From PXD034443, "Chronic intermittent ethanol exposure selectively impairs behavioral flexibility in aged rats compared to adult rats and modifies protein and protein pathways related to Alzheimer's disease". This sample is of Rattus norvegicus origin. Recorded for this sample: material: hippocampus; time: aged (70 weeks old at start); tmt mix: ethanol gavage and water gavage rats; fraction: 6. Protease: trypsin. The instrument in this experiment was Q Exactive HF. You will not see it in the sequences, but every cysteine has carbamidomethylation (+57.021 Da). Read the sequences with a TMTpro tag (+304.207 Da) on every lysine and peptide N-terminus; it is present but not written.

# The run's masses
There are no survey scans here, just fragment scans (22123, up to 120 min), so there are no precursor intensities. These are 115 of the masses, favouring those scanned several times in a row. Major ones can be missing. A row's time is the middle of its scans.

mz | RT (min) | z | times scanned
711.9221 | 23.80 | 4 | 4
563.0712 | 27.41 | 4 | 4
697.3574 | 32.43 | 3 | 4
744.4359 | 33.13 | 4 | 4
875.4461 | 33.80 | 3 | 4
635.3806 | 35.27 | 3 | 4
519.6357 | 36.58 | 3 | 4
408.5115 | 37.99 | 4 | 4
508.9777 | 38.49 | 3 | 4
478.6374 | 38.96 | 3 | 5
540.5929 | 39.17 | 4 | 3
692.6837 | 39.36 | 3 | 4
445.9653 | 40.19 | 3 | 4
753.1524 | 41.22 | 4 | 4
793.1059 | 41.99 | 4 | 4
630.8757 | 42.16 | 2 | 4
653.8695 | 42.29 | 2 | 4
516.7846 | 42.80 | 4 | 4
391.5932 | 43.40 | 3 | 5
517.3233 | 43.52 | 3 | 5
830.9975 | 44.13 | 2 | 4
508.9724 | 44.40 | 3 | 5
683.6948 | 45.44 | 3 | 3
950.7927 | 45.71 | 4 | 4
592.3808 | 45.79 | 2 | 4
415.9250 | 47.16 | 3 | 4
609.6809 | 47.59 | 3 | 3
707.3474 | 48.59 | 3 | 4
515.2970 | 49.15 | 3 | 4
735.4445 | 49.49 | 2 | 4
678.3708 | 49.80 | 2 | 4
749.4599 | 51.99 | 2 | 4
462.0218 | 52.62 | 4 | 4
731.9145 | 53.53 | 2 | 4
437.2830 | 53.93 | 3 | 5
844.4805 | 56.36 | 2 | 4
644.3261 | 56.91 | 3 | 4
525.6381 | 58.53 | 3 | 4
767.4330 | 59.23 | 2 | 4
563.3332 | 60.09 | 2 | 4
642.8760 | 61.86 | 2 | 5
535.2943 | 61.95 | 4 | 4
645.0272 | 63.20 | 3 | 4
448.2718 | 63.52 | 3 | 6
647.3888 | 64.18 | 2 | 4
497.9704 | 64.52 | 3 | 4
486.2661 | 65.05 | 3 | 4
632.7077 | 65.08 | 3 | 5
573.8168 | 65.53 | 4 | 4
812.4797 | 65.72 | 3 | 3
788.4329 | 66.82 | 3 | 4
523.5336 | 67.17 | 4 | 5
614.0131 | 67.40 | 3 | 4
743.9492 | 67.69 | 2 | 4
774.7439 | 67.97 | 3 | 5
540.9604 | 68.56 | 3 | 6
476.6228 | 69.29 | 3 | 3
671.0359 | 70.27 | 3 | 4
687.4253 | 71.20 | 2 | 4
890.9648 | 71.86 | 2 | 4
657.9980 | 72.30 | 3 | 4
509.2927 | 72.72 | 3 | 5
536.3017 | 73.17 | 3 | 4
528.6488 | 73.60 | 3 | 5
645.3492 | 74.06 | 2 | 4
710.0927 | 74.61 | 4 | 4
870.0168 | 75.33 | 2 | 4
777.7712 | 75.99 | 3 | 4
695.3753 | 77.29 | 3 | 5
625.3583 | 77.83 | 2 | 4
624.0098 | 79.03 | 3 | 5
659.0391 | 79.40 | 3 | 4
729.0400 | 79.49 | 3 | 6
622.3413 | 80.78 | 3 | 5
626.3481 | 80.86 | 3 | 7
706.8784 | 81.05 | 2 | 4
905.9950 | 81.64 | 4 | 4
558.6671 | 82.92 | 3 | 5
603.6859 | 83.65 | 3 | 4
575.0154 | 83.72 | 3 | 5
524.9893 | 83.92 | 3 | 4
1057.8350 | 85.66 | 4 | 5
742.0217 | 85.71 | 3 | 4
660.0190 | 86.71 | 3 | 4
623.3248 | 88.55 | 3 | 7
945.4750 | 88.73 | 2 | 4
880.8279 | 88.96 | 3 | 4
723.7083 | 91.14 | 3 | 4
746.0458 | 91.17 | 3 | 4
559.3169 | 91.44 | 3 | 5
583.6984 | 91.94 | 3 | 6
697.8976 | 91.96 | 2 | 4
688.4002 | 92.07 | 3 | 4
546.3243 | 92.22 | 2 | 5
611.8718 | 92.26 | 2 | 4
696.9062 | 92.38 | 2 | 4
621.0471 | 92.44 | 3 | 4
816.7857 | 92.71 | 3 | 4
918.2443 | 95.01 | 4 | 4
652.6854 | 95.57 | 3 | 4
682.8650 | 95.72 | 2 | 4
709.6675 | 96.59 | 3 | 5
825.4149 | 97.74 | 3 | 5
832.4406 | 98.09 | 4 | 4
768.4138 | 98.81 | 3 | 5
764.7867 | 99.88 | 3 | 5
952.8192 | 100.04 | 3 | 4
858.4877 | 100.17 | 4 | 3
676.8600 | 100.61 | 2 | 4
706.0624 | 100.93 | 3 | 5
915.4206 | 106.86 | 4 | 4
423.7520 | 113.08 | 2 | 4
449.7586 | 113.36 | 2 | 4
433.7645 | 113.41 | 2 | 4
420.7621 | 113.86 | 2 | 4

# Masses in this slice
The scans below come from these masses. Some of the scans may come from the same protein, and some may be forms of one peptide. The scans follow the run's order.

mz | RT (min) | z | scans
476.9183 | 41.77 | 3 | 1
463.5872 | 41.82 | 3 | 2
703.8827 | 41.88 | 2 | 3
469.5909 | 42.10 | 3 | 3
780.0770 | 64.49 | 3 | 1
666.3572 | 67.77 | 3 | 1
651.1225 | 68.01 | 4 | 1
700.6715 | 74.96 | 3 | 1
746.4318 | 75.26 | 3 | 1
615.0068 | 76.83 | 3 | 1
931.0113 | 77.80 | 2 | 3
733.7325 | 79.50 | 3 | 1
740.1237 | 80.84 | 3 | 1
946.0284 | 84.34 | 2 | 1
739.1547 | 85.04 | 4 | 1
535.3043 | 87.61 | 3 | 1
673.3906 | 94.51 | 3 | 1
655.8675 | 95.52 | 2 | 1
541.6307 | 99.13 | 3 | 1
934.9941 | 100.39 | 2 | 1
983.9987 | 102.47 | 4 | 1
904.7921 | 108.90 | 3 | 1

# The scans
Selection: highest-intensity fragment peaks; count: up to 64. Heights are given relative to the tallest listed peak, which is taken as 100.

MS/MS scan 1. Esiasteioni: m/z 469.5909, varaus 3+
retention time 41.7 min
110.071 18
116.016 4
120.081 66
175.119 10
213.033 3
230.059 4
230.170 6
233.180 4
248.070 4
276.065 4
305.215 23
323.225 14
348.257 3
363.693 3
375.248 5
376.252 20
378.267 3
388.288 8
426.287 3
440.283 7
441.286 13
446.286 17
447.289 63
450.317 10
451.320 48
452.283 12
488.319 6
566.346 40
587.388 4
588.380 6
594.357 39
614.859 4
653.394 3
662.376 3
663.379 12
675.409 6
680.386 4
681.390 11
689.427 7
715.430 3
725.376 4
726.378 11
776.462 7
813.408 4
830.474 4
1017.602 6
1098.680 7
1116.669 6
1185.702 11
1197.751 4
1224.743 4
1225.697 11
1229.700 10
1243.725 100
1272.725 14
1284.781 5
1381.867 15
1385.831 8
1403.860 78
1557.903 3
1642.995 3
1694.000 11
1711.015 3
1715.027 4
Marked peaks: 451.32 = y1 +K, 566.35 = y2 +D, 726.38 = y3 +C, 363.69 = y3 2+, 813.41 = y4 +S, 376.25 = b1 +A, 447.29 = b2 +A, 594.36 = b3 +F, 681.39 = b4 +S, 663.38 = b4-H2O, 348.26 = a1, 653.39 = a4, 120.08 = imm(F), 305.22 = cleaved tag
Best candidate: AAFSCDK - 0.99
From: Glyceraldehyde-3-phosphate dehydrogenase (Gapdh, P04797)

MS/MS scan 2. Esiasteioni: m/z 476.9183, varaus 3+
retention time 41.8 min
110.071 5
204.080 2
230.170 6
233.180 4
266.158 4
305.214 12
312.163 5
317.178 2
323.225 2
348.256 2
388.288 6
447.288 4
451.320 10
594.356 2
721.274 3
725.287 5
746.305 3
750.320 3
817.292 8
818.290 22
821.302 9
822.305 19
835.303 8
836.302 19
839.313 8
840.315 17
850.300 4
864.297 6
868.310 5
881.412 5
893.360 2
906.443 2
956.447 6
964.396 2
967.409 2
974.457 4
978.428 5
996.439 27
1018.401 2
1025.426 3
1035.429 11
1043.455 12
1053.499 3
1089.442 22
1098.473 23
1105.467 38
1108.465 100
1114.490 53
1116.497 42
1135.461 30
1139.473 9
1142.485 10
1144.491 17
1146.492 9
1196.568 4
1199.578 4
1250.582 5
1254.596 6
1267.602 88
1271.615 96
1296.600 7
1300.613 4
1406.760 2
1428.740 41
Marked peaks: -
Best candidate: no reliable match

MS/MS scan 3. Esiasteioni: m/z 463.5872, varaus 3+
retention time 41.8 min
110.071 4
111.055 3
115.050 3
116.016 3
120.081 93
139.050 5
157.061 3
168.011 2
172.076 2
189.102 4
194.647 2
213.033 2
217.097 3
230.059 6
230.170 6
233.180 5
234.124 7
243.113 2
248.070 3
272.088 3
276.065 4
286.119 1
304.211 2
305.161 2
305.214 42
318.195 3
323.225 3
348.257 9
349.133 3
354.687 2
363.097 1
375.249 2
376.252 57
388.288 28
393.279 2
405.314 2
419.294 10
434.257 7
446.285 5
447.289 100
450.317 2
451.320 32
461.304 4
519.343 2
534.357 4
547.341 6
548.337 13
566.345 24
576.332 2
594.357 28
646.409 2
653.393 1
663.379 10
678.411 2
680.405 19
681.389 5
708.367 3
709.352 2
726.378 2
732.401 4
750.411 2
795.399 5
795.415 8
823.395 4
Marked peaks: -
Best candidate: no confident match

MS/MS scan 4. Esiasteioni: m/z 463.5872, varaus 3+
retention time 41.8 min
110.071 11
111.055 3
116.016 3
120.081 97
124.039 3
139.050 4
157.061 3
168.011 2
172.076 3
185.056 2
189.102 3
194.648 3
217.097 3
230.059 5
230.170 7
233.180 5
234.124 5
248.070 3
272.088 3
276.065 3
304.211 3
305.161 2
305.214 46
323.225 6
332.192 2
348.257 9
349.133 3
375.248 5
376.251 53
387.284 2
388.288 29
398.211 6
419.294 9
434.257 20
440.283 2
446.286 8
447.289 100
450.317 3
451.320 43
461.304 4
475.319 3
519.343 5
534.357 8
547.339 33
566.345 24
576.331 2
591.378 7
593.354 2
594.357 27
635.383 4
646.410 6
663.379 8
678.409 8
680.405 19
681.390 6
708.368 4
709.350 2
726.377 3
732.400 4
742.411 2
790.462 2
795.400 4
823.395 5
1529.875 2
Compared with scan 1, the neutral mass is about 18.01 Da lighter. The peaks in common include that scan's b1, b2, b3, y1, y2 and y3. Moved by the same mass: that scan's b4 to 663.38, y4 to 795.40.
Marked peaks: 451.32 = y1 +K, 566.35 = y2 +D, 726.38 = y3 +C, 795.40 = y4 +S[Dehydrated], 376.25 = b1 +A, 447.29 = b2 +A, 594.36 = b3 +F, 663.38 = b4 +S[Dehydrated], 708.37 = y3-H2O, 709.35 = y3-NH3, 348.26 = a1, 419.29 = a2, 635.38 = a4, 189.10 = int. FS[Dehydrated]-CO, 217.10 = int. FS[Dehydrated], 230.06 = int. S[Dehydrated]C, 248.07 = int. CD-CO, 276.07 = int. CD, 120.08 = imm(F), 305.21 = cleaved tag
Best candidate: AAFS[Dehydrated]CDK - 0.90
From: Glyceraldehyde-3-phosphate dehydrogenase (Gapdh, P04797)

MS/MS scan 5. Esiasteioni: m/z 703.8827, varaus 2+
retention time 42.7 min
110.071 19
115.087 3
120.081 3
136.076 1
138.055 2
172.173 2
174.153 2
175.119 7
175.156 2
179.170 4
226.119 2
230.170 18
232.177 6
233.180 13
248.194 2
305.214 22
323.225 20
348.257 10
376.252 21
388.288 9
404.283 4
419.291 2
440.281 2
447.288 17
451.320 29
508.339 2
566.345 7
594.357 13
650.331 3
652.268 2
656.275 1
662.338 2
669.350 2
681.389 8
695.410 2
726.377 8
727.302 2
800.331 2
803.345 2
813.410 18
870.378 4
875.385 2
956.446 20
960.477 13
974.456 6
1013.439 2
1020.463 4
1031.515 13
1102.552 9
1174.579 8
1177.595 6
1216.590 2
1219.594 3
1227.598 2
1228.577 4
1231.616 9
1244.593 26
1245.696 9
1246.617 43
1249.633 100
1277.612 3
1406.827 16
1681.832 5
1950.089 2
The same neutral mass as scan 1, at another charge. Recurring here: scan 1's b1, b2, b3, b4, y1, y2, y3 and y4.
Marked peaks: 451.32 = y1 +K, 566.35 = y2 +D, 726.38 = y3 +C, 813.41 = y4 +S, 960.48 = y5 +F, 1031.52 = y6 +A, 376.25 = b1 +A, 447.29 = b2 +A, 594.36 = b3 +F, 681.39 = b4 +S, 956.45 = b6 +CD, 348.26 = a1, 419.29 = a2, 120.08 = imm(F), 305.21 = cleaved tag
Best candidate: AAFSCDK - 0.99
From: Glyceraldehyde-3-phosphate dehydrogenase (Gapdh, P04797)

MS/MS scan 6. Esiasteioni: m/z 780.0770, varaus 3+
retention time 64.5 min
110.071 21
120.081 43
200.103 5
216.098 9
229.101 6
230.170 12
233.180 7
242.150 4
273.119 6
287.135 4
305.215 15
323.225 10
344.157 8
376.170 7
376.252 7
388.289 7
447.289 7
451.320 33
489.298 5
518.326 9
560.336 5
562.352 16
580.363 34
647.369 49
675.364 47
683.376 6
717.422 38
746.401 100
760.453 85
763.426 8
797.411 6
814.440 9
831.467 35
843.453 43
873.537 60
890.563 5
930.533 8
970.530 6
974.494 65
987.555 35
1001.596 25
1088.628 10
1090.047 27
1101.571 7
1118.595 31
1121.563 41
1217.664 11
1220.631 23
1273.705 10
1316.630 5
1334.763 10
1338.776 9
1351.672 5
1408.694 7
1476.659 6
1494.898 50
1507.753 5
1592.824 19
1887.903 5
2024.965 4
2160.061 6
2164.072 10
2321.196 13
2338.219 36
Marked peaks: 451.32 = y1 +K, 580.36 = y2 +E, 717.42 = y3 +H, 831.47 = y4 +N, 930.53 = y5 +V, 987.56 = y6 +G, 1118.60 = y7 +M, 1217.66 = y8 +V, 1592.82 = y11 +PMF, 489.30 = b2 +PS, 560.34 = b3 +A, 675.36 = b4 +D, 746.40 = b5 +A, 843.45 = b6 +P, 974.49 = b7 +M, 1121.56 = b8 +F, 1220.63 = b9 +V, 1351.67 = b10 +M, 1408.69 = b11 +G, 1507.75 = b12 +V, 1887.90 = b15 +NHE, 562.35 = y2-H2O, 814.44 = y4-NH3, 970.53 = y6-NH3, 1101.57 = y7-NH3, 647.37 = a4, 2338.22 = precursor, 229.10 = int. PM, 376.17 = int. PMF, 110.07 = imm(H), 120.08 = imm(F), 305.22 = cleaved tag
Best candidate: PSADAPMFVMGVNHEK - 0.99
From: Glyceraldehyde-3-phosphate dehydrogenase (Gapdh, P04797)

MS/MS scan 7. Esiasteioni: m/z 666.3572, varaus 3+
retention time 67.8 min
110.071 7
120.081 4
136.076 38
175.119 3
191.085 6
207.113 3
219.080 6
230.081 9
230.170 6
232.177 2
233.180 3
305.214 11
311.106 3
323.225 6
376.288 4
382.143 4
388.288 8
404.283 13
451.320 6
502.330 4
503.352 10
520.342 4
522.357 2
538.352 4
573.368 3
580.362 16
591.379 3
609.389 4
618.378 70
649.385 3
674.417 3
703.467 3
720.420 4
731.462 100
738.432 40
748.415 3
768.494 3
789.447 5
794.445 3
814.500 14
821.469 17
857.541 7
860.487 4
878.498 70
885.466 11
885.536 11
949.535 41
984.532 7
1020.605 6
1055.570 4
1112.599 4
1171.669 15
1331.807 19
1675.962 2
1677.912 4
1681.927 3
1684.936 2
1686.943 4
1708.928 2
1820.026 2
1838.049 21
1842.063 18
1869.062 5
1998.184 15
Marked peaks: 580.36 = y2 +KE, 738.43 = y4 +AS, 885.47 = y5 +M[Oxidation], 404.28 = b1 +V, 503.35 = b2 +V, 618.38 = b3 +D, 731.46 = b4 +L, 878.50 = b5 +M[Oxidation], 949.54 = b6 +A, 1112.60 = b7 +Y, 649.39 = y3-H2O, 720.42 = y4-H2O, 821.47 = y5-CH4SO, 984.53 = y6-CH4SO, 1055.57 = y7-CH4SO, 814.50 = b5-CH4SO, 860.49 = b5-H2O, 885.54 = b6-CH4SO, 376.29 = a1, 703.47 = a4, 191.09 = int. M[Oxidation]A-CO, 219.08 = int. M[Oxidation]A, 311.11 = int. YM[Oxidation], 382.14 = int. M[Oxidation]AY, 502.33 = int. SK-H2O, 520.34 = int. SK, 573.37 = int. ASK-H2O, 591.38 = int. ASK, 136.08 = imm(Y), 305.21 = cleaved tag
Best candidate: VVDLM[Oxidation]AYM[Oxidation]ASKE - 0.99
From: Glyceraldehyde-3-phosphate dehydrogenase (Gapdh, P04797)

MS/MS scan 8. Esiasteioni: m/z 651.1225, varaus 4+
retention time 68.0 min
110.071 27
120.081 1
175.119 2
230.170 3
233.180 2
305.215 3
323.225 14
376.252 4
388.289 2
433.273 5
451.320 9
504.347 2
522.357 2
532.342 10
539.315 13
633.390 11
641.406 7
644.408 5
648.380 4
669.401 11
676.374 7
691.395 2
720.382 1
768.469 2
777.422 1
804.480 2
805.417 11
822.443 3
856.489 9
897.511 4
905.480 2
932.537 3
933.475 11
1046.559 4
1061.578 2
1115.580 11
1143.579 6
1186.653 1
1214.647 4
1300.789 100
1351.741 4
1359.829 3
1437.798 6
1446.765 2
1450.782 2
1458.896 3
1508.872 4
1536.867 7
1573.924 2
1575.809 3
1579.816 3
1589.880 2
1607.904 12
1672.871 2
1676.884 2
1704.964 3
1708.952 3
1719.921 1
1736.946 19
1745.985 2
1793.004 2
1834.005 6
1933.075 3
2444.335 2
Marked peaks: 175.12 = y1 +R, 644.41 = y6, 856.49 = y8 +PD, 1359.83 = y10 +AK, 1458.90 = y11 +V, 1573.92 = y12 +D, 1704.96 = y13 +M, 1834.01 = y14 +E, 1933.08 = y15 +V, 433.27 = b1 +Q, 532.34 = b2 +V, 669.40 = b3 +H, 768.47 = b4 +V, 897.51 = b5 +E, 1143.58 = b7 +MD, 1745.99 = b10 +VAK, 504.35 = a2, 641.41 = a3, 1115.58 = a7, 110.07 = imm(H), 305.22 = cleaved tag
Best candidate: QVHVEMDVAKPDLTAALR - 0.99
From: Glial fibrillary acidic protein (Gfap, P47819)

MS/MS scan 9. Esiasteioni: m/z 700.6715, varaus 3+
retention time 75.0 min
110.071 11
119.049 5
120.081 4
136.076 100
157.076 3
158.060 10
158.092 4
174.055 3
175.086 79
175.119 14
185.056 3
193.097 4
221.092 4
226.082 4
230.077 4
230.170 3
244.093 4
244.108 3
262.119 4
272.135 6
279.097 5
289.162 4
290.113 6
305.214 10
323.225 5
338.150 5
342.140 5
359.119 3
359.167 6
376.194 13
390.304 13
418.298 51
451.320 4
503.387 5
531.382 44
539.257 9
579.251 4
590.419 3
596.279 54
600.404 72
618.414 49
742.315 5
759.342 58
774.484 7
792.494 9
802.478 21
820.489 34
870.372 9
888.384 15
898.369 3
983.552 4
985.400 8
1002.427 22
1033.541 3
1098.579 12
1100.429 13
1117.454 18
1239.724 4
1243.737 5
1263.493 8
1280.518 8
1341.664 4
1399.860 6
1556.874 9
Marked peaks: 175.12 = y1 +R, 289.16 = y2 +N, 376.19 = y3 +S, 539.26 = y4 +Y, 596.28 = y5 +G, 759.34 = y6 +Y, 888.38 = y7 +E, 1002.43 = y8 +N, 1117.45 = y9 +D, 1280.52 = y10 +Y, 418.30 = b1 +L, 531.38 = b2 +I, 618.41 = b3 +S, 820.49 = b4 +W[Oxidation], 983.55 = b5 +Y, 1098.58 = b6 +D, 1341.66 = b8 +NE, 158.09 = y1-NH3, 272.14 = y2-NH3, 359.17 = y3-NH3, 579.25 = y5-NH3, 742.32 = y6-NH3, 870.37 = y7-H2O, 985.40 = y8-NH3, 1100.43 = y9-NH3, 1263.49 = y10-NH3, 600.40 = b3-H2O, 802.48 = b4-H2O, 390.30 = a1, 503.39 = a2, 590.42 = a3, 792.49 = a4, 193.10 = int. YG-CO, 221.09 = int. YG, 226.08 = int. NE-H2O, 230.08 = int. DN, 244.09 = int. NE, 262.12 = int. SW[Oxidation]-CO, 279.10 = int. YD, 290.11 = int. SW[Oxidation], 359.12 = int. DNE, 136.08 = imm(Y), 305.21 = cleaved tag
Best candidate: LISW[Oxidation]YDNEYGYSNR - 0.90
From: Glyceraldehyde-3-phosphate dehydrogenase (Gapdh, P04797)

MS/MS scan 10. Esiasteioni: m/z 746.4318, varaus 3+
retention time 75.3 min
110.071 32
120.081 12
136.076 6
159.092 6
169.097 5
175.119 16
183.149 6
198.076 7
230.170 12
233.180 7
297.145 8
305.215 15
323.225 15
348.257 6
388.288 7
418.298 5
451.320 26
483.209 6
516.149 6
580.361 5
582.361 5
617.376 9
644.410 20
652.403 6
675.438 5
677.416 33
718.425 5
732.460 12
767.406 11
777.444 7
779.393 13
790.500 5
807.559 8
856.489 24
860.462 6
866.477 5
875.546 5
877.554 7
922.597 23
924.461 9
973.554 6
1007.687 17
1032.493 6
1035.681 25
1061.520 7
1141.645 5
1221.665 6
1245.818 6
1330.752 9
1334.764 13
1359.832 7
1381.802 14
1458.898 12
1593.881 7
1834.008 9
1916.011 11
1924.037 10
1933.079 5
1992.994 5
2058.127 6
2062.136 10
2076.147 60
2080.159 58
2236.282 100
Relative to scan 8, the neutral mass is about 364.19 Da lighter. The peaks in common include scan 8's y1, y6, y8, y10, y11 and y14. Shifted by that mass: scan 8's b7 to 779.39 (b4 here), b10 to 1381.80 (b7 here).
Marked peaks: 175.12 = y1 +R, 644.41 = y6, 856.49 = y8 +PD, 1359.83 = y10 +AK, 1458.90 = y11 +V, 1834.01 = y14 +EMD, 779.39 = b4, 1381.80 = b7 +VAK, 1593.88 = b9 +PD, 305.22 = cleaved tag
Best candidate: VEMDVAKPDLTAALR - 0.80
From: Glial fibrillary acidic protein (Gfap, P47819), if the peptide is right

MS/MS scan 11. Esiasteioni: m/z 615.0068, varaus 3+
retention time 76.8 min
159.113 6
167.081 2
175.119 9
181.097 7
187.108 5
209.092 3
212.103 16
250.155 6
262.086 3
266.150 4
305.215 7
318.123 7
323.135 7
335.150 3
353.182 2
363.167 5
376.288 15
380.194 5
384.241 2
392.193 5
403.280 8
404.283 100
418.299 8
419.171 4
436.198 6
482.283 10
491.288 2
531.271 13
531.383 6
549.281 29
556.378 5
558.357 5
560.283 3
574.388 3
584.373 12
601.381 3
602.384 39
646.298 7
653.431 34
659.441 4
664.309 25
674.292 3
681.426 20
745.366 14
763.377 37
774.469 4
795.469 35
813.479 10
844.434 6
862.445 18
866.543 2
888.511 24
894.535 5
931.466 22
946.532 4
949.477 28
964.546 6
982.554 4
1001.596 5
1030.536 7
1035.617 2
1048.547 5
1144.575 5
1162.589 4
Marked peaks: 175.12 = y1 +R, 335.15 = y2 +C, 436.20 = y3 +T, 549.28 = y4 +L, 664.31 = y5 +D, 763.38 = y6 +V, 862.45 = y7 +V, 949.48 = y8 +S, 1048.55 = y9 +V, 1162.59 = y10 +N, 404.28 = b1 +V, 584.37 = b3 +PT[Dehydrated], 681.43 = b4 +P, 795.47 = b5 +N, 894.54 = b6 +V, 318.12 = y2-NH3, 419.17 = y3-NH3, 531.27 = y4-H2O, 646.30 = y5-H2O, 745.37 = y6-H2O, 844.43 = y7-H2O, 931.47 = y8-H2O, 1030.54 = y9-H2O, 1144.58 = y10-H2O, 964.55 = b7-NH3, 376.29 = a1, 556.38 = a3, 653.43 = a4, 866.54 = a6, 159.11 = int. VS-CO, 181.10 = int. PT[Dehydrated], 187.11 = int. VS, 212.10 = int. PN, 262.09 = int. TC, 392.19 = int. PT[Dehydrated]PN, 305.22 = cleaved tag
Best candidate: VPT[Dehydrated]PNVSVVDLTCR - 0.45
From: Glyceraldehyde-3-phosphate dehydrogenase (Gapdh, P04797) (or a close relative), if the peptide is right

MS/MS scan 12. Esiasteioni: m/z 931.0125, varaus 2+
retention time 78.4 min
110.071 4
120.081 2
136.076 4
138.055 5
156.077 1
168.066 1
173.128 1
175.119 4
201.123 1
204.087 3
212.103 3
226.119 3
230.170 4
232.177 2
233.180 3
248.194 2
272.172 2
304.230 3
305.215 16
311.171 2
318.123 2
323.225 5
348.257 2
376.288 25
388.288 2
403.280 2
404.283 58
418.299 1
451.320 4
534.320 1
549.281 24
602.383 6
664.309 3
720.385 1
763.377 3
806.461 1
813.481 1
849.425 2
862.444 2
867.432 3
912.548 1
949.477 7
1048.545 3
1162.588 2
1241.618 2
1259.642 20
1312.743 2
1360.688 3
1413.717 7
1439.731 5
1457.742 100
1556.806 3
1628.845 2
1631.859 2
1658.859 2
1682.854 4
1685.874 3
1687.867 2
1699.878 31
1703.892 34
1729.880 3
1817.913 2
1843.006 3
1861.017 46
Marked peaks: 175.12 = y1 +R, 549.28 = y4 +LTC, 664.31 = y5 +D, 763.38 = y6 +V, 862.44 = y7 +V, 949.48 = y8 +S, 1048.55 = y9 +V, 1162.59 = y10 +N, 1259.64 = y11 +P, 1360.69 = y12 +T, 1457.74 = y13 +P, 404.28 = b1 +V, 602.38 = b3 +PT, 813.48 = b5 +PN, 912.55 = b6 +V, 1312.74 = b10, 318.12 = y2-NH3, 1439.73 = y13-H2O, 376.29 = a1, 1861.02 = precursor, 212.10 = int. PN, 311.17 = int. PNV, 305.22 = cleaved tag
Best candidate: VPTPNVSVVDLTCR - 0.99
From: Glyceraldehyde-3-phosphate dehydrogenase (Gapdh, P04797) (or a close relative)

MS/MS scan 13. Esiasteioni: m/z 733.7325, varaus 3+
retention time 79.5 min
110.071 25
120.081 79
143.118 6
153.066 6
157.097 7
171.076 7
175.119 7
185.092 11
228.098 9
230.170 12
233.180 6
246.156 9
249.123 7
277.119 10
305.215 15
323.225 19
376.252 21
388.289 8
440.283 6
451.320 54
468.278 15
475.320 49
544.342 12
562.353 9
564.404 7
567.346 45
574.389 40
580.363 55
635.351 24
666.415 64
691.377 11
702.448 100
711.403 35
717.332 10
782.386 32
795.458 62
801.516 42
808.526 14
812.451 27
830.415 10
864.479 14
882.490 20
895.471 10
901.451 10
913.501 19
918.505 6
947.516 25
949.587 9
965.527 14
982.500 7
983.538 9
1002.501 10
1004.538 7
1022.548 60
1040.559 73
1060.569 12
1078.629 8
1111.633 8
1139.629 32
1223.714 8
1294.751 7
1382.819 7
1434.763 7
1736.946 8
Marked peaks: 451.32 = y1 +K, 580.36 = y2 +E, 711.40 = y3 +M, 812.45 = y4 +T, 913.50 = y5 +T, 1060.57 = y6 +F, 468.28 = b1 +Y, 567.35 = b2 +V, 666.42 = b3 +V, 795.46 = b4 +E, 882.49 = b5 +S, 983.54 = b6 +T, 1040.56 = b7 +G, 1139.63 = b8 +V, 562.35 = y2-H2O, 864.48 = b5-H2O, 965.53 = b6-H2O, 1022.55 = b7-H2O, 440.28 = a1, 1111.63 = a8, 157.10 = int. GV, 249.12 = int. FT, 120.08 = imm(F), 305.22 = cleaved tag
Best candidate: YVVESTGVFTTMEK - 0.99
From: Glyceraldehyde-3-phosphate dehydrogenase (Gapdh, P04797)

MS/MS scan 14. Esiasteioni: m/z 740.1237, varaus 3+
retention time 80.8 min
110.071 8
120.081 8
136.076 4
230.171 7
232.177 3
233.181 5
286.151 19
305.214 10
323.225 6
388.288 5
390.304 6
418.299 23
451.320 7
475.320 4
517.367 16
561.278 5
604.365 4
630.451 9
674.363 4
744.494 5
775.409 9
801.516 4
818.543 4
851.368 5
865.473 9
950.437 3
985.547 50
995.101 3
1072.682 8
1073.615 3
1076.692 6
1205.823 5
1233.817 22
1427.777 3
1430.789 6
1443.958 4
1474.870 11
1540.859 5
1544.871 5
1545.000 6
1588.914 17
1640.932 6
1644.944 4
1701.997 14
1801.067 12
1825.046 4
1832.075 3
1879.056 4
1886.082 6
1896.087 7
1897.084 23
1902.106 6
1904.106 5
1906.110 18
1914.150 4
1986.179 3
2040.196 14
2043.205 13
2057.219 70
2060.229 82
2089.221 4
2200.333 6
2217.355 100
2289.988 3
Marked peaks: 286.15 = y2 +E[Dehydrated]R, 561.28 = y4 +FQ, 674.36 = y5 +I, 775.41 = y6 +T, 985.55 = y8 +PI, 1474.87 = y10 +GK, 1588.91 = y11 +N, 1702.00 = y12 +I, 1801.07 = y13 +V, 418.30 = b1 +L, 517.37 = b2 +V, 630.45 = b3 +I, 744.49 = b4 +N, 801.52 = b5 +G, 1233.82 = b6 +K, 1443.96 = b8 +PI, 1545.00 = b9 +T, 390.30 = a1, 1205.82 = a6, 120.08 = imm(F), 305.21 = cleaved tag
Best candidate: LVINGKPITIFQE[Dehydrated]R - 0.85
From: Glyceraldehyde-3-phosphate dehydrogenase (Gapdh, P04797)

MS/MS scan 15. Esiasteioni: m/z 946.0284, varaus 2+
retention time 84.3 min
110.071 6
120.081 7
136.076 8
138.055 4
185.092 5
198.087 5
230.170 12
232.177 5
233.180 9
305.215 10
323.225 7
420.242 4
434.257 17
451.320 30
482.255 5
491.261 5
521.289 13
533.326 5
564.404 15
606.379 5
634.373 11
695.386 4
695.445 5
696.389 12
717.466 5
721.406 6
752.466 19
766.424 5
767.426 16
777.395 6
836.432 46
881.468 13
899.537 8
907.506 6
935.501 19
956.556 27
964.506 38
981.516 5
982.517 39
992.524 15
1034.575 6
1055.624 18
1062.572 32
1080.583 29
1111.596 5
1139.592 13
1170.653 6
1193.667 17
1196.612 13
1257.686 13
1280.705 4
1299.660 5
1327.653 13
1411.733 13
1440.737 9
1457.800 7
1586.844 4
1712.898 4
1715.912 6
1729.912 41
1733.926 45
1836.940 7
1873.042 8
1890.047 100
Marked peaks: 451.32 = y1 +K, 564.40 = y2 +L, 695.45 = y3 +M, 752.47 = y4 +G, 899.54 = y5 +F, 956.56 = y6 +G, 1055.62 = y7 +V, 1170.65 = y8 +D, 1257.69 = y9 +S, 1457.80 = y11 +SI, 434.26 = b1 +E, 521.29 = b2 +S, 634.37 = b3 +I, 721.41 = b4 +S, 836.43 = b5 +D, 935.50 = b6 +V, 992.52 = b7 +G, 1139.59 = b8 +F, 1196.61 = b9 +G, 1327.65 = b10 +M, 1440.74 = b11 +L, 606.38 = a3, 907.51 = a6, 1111.60 = a8, 1299.66 = a10, 120.08 = imm(F), 305.22 = cleaved tag
Best candidate: ESISDVGFGMLK - 0.99
From: Alkyldihydroxyacetonephosphate synthase, peroxisomal (Agps, Q9EQR2)

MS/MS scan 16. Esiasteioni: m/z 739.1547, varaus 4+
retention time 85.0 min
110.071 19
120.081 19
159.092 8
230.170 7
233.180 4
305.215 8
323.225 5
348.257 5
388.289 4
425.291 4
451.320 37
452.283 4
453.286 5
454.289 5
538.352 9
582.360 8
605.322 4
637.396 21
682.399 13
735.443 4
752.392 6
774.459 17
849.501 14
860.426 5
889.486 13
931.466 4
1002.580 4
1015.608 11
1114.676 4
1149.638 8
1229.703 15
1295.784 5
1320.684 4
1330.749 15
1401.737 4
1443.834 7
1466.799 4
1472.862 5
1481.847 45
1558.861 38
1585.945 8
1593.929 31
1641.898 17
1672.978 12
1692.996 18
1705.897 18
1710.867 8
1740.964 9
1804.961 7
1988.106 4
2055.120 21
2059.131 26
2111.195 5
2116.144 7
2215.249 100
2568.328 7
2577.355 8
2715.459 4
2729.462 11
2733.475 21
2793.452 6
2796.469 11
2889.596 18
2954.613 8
Marked peaks: 451.32 = y1 +K, 637.40 = y2 +W, 774.46 = y3 +H, 889.49 = y4 +D, 1149.64 = y6 +FL, 1015.61 = b3 +KYD, 1114.68 = b4 +V, 1229.70 = b5 +D, 1330.75 = b6 +T, 1443.83 = b7 +L, 1558.86 = b8 +D, 1705.90 = b9 +M[Oxidation], 1804.96 = b10 +V, 1641.90 = b9-CH4SO, 1740.96 = b10-CH4SO, 2116.14 = b13-CH4SO, 110.07 = imm(H), 120.08 = imm(F), 159.09 = imm(W), 305.22 = cleaved tag
Best candidate: KYDVDTLDM[Oxidation]VFLDHWK - 0.99
From: Catechol O-methyltransferase (Comt, P22734)

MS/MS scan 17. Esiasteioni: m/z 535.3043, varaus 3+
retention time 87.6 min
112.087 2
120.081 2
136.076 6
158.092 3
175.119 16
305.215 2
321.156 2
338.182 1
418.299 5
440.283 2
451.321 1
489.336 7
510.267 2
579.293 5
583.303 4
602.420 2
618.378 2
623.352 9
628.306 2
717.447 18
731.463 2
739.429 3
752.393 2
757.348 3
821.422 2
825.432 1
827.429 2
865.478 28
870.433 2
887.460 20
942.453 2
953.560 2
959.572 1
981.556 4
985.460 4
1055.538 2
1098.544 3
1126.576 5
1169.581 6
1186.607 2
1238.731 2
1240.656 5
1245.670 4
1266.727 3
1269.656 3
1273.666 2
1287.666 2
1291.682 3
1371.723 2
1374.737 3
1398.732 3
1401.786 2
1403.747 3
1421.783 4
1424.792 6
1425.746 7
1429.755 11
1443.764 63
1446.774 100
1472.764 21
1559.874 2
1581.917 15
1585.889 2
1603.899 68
Marked peaks: 175.12 = y1 +R, 338.18 = y2 +Y, 510.27 = y4 +AT, 623.35 = y5 +I, 887.46 = y7 +IE[Cation:Na], 1186.61 = y10 +ALD, 418.30 = b1 +L, 489.34 = b2 +A, 602.42 = b3 +L, 717.45 = b4 +D, 981.56 = b6 +IE[Cation:Na], 1266.73 = b9 +IAT, 158.09 = y1-NH3, 321.16 = y2-NH3, 757.35 = y6-NH3, 870.43 = y7-NH3, 985.46 = y8-NH3, 1098.54 = y9-NH3, 1169.58 = y10-NH3, 953.56 = a6, 1238.73 = a9, 1603.90 = precursor, 112.09 = imm(R-NH3), 136.08 = imm(Y), 305.22 = cleaved tag
Best candidate: LALDIEIATYR, carrying a sodium ion in place of a proton (+21.982 Da) at an undetermined site - 0.90
From: Glial fibrillary acidic protein (Gfap, P47819) (or a close relative)

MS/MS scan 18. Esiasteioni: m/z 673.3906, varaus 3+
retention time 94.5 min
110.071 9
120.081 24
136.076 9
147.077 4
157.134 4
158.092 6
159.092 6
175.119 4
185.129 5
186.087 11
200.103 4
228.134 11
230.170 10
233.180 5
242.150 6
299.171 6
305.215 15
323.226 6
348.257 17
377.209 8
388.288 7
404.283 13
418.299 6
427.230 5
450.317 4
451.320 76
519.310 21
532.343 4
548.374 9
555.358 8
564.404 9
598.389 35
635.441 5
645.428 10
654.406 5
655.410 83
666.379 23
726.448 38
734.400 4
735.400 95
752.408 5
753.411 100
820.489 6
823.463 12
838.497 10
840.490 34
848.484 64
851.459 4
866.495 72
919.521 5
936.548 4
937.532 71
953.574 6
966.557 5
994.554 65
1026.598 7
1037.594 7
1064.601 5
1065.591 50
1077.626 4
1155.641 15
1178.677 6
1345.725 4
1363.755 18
Marked peaks: 451.32 = y1 +K, 598.39 = y2 +F, 655.41 = y3 +G, 726.45 = y4 +A, 840.49 = y5 +N, 953.57 = y6 +L, 404.28 = b1 +V, 519.31 = b2 +D, 666.38 = b3 +F, 753.41 = b4 +S, 866.50 = b5 +L, 937.53 = b6 +A, 994.55 = b7 +G, 1065.59 = b8 +A, 1178.68 = b9 +L, 1363.76 = b11 +NA, 823.46 = y5-NH3, 936.55 = y6-NH3, 1064.60 = y8-NH3, 735.40 = b4-H2O, 848.48 = b5-H2O, 919.52 = b6-H2O, 838.50 = a5, 966.56 = a7, 1037.59 = a8, 157.13 = int. LA-CO, 158.09 = int. NA-CO, 185.13 = int. LA, 186.09 = int. NA, 200.10 = int. AGA, 228.13 = int. LN, 242.15 = int. LAG, 299.17 = int. ALN, 120.08 = imm(F), 305.22 = cleaved tag
Best candidate: VDFSLAGALNAGFK - 0.99
From: Glial fibrillary acidic protein (Gfap, P47819)

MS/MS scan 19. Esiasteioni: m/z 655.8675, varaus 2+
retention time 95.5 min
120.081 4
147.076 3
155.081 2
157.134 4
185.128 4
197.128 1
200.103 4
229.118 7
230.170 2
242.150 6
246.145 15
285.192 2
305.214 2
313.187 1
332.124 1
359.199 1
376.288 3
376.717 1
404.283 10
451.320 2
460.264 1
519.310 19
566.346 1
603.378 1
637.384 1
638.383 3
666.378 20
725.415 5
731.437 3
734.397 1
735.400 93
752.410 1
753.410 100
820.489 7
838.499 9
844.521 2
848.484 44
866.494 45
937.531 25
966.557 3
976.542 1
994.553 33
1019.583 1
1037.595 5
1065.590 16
Relative to scan 18, the neutral mass is about 707.43 Da lighter. Shared peaks include that scan's b1, b2, b3, b4, b5, b6, b7 and b8. Moved by the same mass: scan 18's y6 to 246.15 (y2 here).
Marked peaks: 246.15 = y2 +LN, 404.28 = b1 +V, 519.31 = b2 +D, 666.38 = b3 +F, 753.41 = b4 +S, 866.49 = b5 +L, 937.53 = b6 +A, 994.55 = b7 +G, 1065.59 = b8 +A, 229.12 = y2-NH3, 735.40 = b4-H2O, 848.48 = b5-H2O, 976.54 = b7-H2O, 376.29 = a1, 638.38 = a3, 725.42 = a4, 838.50 = a5, 966.56 = a7, 1037.60 = a8, 157.13 = int. LA-CO, 185.13 = int. LA, 200.10 = int. AGA, 242.15 = int. LAG, 313.19 = int. LAGA, 120.08 = imm(F), 305.21 = cleaved tag
Best candidate: VDFSLAGALN - 0.99
From: Glial fibrillary acidic protein (Gfap, P47819)

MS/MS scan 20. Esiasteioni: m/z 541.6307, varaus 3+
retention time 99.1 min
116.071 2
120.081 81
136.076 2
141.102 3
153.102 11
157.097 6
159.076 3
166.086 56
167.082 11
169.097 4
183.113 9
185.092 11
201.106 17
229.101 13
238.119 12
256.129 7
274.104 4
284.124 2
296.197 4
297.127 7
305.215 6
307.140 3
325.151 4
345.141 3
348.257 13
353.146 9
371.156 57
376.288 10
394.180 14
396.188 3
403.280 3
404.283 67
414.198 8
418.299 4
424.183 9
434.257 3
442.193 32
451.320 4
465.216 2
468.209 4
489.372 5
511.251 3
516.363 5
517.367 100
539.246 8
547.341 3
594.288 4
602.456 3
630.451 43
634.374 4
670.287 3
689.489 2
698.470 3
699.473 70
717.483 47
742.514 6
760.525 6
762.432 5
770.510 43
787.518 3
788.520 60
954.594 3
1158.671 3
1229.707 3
Marked peaks: 166.09 = y1 +F, 297.13 = y2 +M, 394.18 = y3 +P, 465.22 = y4 +A, 404.28 = b1 +V, 517.37 = b2 +I, 630.45 = b3 +I, 717.48 = b4 +S, 788.52 = b5 +A, 1158.67 = b9, 1229.71 = b10 +A, 699.47 = b4-H2O, 770.51 = b5-H2O, 954.59 = b7-H2O, 376.29 = a1, 489.37 = a2, 602.46 = a3, 689.49 = a4, 760.53 = a5, 141.10 = int. AP-CO, 157.10 = int. PS-CO, 159.08 = int. SA, 167.08 = int. PS-H2O, 169.10 = int. AP, 185.09 = int. PS, 201.11 = int. PM-CO, 229.10 = int. PM, 238.12 = int. SAP-H2O, 256.13 = int. SAP, 274.10 = int. SAD, 284.12 = int. DAP, 345.14 = int. SADA, 371.16 = int. PSAD, 442.19 = int. PSADA, 539.25 = int. PSADAP, 120.08 = imm(F), 305.22 = cleaved tag
Best candidate: VIISAPSADAPMF - 0.99
From: Glyceraldehyde-3-phosphate dehydrogenase (Gapdh, P04797)

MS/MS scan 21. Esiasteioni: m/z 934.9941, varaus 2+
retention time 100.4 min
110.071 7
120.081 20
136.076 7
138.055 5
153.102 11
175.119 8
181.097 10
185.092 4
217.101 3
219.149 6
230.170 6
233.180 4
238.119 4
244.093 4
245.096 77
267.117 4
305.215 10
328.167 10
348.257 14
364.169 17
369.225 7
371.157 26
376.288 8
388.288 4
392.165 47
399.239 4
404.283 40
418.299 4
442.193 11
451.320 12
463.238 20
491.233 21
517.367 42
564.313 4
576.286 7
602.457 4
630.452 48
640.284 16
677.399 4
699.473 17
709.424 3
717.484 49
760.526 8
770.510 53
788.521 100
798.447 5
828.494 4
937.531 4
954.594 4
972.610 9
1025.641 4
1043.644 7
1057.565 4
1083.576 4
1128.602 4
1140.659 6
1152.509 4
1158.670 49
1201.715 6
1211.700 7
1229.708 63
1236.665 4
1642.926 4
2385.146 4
Compared with scan 20, this peptide measures about 246.10 Da heavier. Recurring here: scan 20's b1, b2, b3, b4, b5, b9 and b10. Moved by the same mass: scan 20's y3 to 640.28 (y5 here).
Marked peaks: 640.28 = y5, 1152.51 = y11, 404.28 = b1 +V, 517.37 = b2 +I, 630.45 = b3 +I, 717.48 = b4 +S, 788.52 = b5 +A, 972.61 = b7 +PS, 1043.64 = b8 +A, 1158.67 = b9 +D, 1229.71 = b10 +A, 576.29 = y5-CH4SO, 699.47 = b4-H2O, 770.51 = b5-H2O, 954.59 = b7-H2O, 1025.64 = b8-H2O, 1140.66 = b9-H2O, 1211.70 = b10-H2O, 376.29 = a1, 602.46 = a3, 760.53 = a5, 1201.72 = a10, 185.09 = int. PS, 217.10 = int. PM[Oxidation]-CO, 245.10 = int. PM[Oxidation], 371.16 = int. PSAD, 392.17 = int. PM[Oxidation]F, 442.19 = int. PSADA, 491.23 = int. PM[Oxidation]FV, 120.08 = imm(F), 305.22 = cleaved tag
Best candidate: VIISAPSADAPM[Oxidation]FVM - 0.95
From: Glyceraldehyde-3-phosphate dehydrogenase (Gapdh, P04797)

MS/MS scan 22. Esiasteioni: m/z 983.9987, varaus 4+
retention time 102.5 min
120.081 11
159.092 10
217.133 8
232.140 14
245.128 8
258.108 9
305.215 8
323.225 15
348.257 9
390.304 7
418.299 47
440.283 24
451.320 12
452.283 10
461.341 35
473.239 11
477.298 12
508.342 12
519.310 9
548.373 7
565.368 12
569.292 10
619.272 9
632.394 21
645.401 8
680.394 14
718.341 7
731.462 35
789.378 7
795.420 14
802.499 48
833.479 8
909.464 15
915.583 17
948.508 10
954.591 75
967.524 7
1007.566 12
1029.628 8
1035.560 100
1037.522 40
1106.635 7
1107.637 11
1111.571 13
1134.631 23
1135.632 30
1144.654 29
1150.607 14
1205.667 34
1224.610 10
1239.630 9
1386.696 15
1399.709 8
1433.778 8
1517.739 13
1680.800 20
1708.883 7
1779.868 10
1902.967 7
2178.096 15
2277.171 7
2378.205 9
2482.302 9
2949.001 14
Marked peaks: 451.32 = y1 +K, 508.34 = y2 +G, 645.40 = y3 +H, 833.48 = y5 +ST, 948.51 = y6 +D, 1111.57 = y7 +Y, 1239.63 = y8 +Q, 1386.70 = y9 +F, 1517.74 = y10 +M, 1680.80 = y11 +Y, 1779.87 = y12 +V, 519.31 = b2 +VD, 632.39 = b3 +I, 731.46 = b4 +V, 802.50 = b5 +A, 915.58 = b6 +I, 1029.63 = b7 +N, 1144.65 = b8 +D, 473.24 = int. DPFI, 120.08 = imm(F), 305.22 = cleaved tag
Best candidate: VDIVAINDPFIDLNYM[Oxidation]VYMFQYDSTHGK - 0.99
From: Glyceraldehyde-3-phosphate dehydrogenase (Gapdh, P04797)

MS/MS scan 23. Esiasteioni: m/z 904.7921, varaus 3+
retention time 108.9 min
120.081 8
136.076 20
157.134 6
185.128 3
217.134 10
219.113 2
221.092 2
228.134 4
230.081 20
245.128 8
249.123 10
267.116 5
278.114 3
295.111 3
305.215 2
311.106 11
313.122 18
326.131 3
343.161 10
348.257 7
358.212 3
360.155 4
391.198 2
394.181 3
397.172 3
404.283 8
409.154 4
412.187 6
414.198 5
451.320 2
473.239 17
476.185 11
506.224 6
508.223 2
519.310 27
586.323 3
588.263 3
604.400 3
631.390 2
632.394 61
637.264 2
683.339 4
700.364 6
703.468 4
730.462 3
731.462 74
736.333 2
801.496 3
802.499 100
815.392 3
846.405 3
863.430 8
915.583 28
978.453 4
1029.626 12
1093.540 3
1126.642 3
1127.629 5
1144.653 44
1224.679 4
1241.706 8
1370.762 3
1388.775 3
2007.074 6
Compared with scan 22, the neutral mass is about 1220.61 Da lighter. The peaks in common include that scan's b2, b3, b4, b5, b6, b7 and b8.
Marked peaks: 313.12 = y2 +M[Oxidation]F, 476.19 = y3 +Y, 404.28 = b1 +V, 519.31 = b2 +D, 632.39 = b3 +I, 731.46 = b4 +V, 802.50 = b5 +A, 915.58 = b6 +I, 1029.63 = b7 +N, 1144.65 = b8 +D, 1241.71 = b9 +P, 1388.78 = b10 +F, 2007.07 = b15, 249.12 = y2-CH4SO, 295.11 = y2-H2O, 412.19 = y3-CH4SO, 1126.64 = b8-H2O, 1127.63 = b8-NH3, 1224.68 = b9-NH3, 1370.76 = b10-H2O, 604.40 = a3, 703.47 = a4, 157.13 = int. AI-CO, 185.13 = int. AI, 217.13 = int. PF-CO, 228.13 = int. IN, 245.13 = int. PF, 278.11 = int. NY, 311.11 = int. YM[Oxidation], 343.16 = int. IND, 358.21 = int. PFI, 360.16 = int. DPF, 391.20 = int. LNY, 394.18 = int. YMV, 409.15 = int. NYM, 414.20 = int. AIND, 473.24 = int. DPFI, 506.22 = int. DLNY, 508.22 = int. NYMV, 586.32 = int. PFIDL, 700.36 = int. PFIDLN, 120.08 = imm(F), 136.08 = imm(Y), 305.22 = cleaved tag
Best candidate: VDIVAINDPFIDLNYMVYM[Oxidation]F - 0.99
From: Glyceraldehyde-3-phosphate dehydrogenase (Gapdh, P04797)

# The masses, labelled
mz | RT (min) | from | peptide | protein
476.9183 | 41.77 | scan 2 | unknown | -
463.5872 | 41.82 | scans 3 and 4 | AAFS[Dehydrated]CDK | Gapdh
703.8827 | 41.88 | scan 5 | AAFSCDK | Gapdh
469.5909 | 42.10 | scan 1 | AAFSCDK | Gapdh
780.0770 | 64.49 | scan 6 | PSADAPMFVMGVNHEK | Gapdh
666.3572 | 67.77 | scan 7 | VVDLM[Oxidation]AYM[Oxidation]ASKE | Gapdh
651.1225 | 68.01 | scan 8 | QVHVEMDVAKPDLTAALR | Gfap
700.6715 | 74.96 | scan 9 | LISW[Oxidation]YDNEYGYSNR | Gapdh
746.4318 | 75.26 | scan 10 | VEMDVAKPDLTAALR (uncertain) | Gfap, if the peptide is right
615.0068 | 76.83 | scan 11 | VPT[Dehydrated]PNVSVVDLTCR (only a guess) | Gapdh (or a close relative), if the peptide is right
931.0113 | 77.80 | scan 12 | VPTPNVSVVDLTCR | Gapdh (or a close relative)
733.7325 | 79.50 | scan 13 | YVVESTGVFTTMEK | Gapdh
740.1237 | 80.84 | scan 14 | LVINGKPITIFQE[Dehydrated]R | Gapdh
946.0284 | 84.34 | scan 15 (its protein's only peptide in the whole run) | ESISDVGFGMLK | Agps (rests on one peptide)
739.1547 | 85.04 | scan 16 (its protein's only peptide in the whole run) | KYDVDTLDM[Oxidation]VFLDHWK | Comt (rests on one peptide)
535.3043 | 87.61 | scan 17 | LALDIEIATYR plus a sodium ion in place of a proton (+21.982 Da), site not determined | Gfap (or a close relative)
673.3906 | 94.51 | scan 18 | VDFSLAGALNAGFK | Gfap
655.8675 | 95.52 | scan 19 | VDFSLAGALN | Gfap
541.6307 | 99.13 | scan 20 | VIISAPSADAPMF | Gapdh
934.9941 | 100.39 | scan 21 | VIISAPSADAPM[Oxidation]FVM | Gapdh
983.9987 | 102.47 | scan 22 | VDIVAINDPFIDLNYM[Oxidation]VYMFQYDSTHGK | Gapdh
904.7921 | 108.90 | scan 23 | VDIVAINDPFIDLNYMVYM[Oxidation]F | Gapdh

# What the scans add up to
- Scans 1, 4, 5, 6, 7, 9, 12, 13, 14, 20, 21, 22 and 23: 11 peptides of Glyceraldehyde-3-phosphate dehydrogenase (Gapdh, P04797). These scans cover residues 19-53, 65-78, 92-105, 117-137, 233-246 and 308-333 of its 333 residues. 1 of the peptides could also come from a close relative. Scan 11 may belong here too.
- Scans 8, 17, 18 and 19: 4 peptides of Glial fibrillary acidic protein (Gfap, P47819). These scans cover residues 48-61, 217-234 and 355-365 of its 430 residues. 1 of the peptides could also come from a close relative. Scan 10 may belong here too.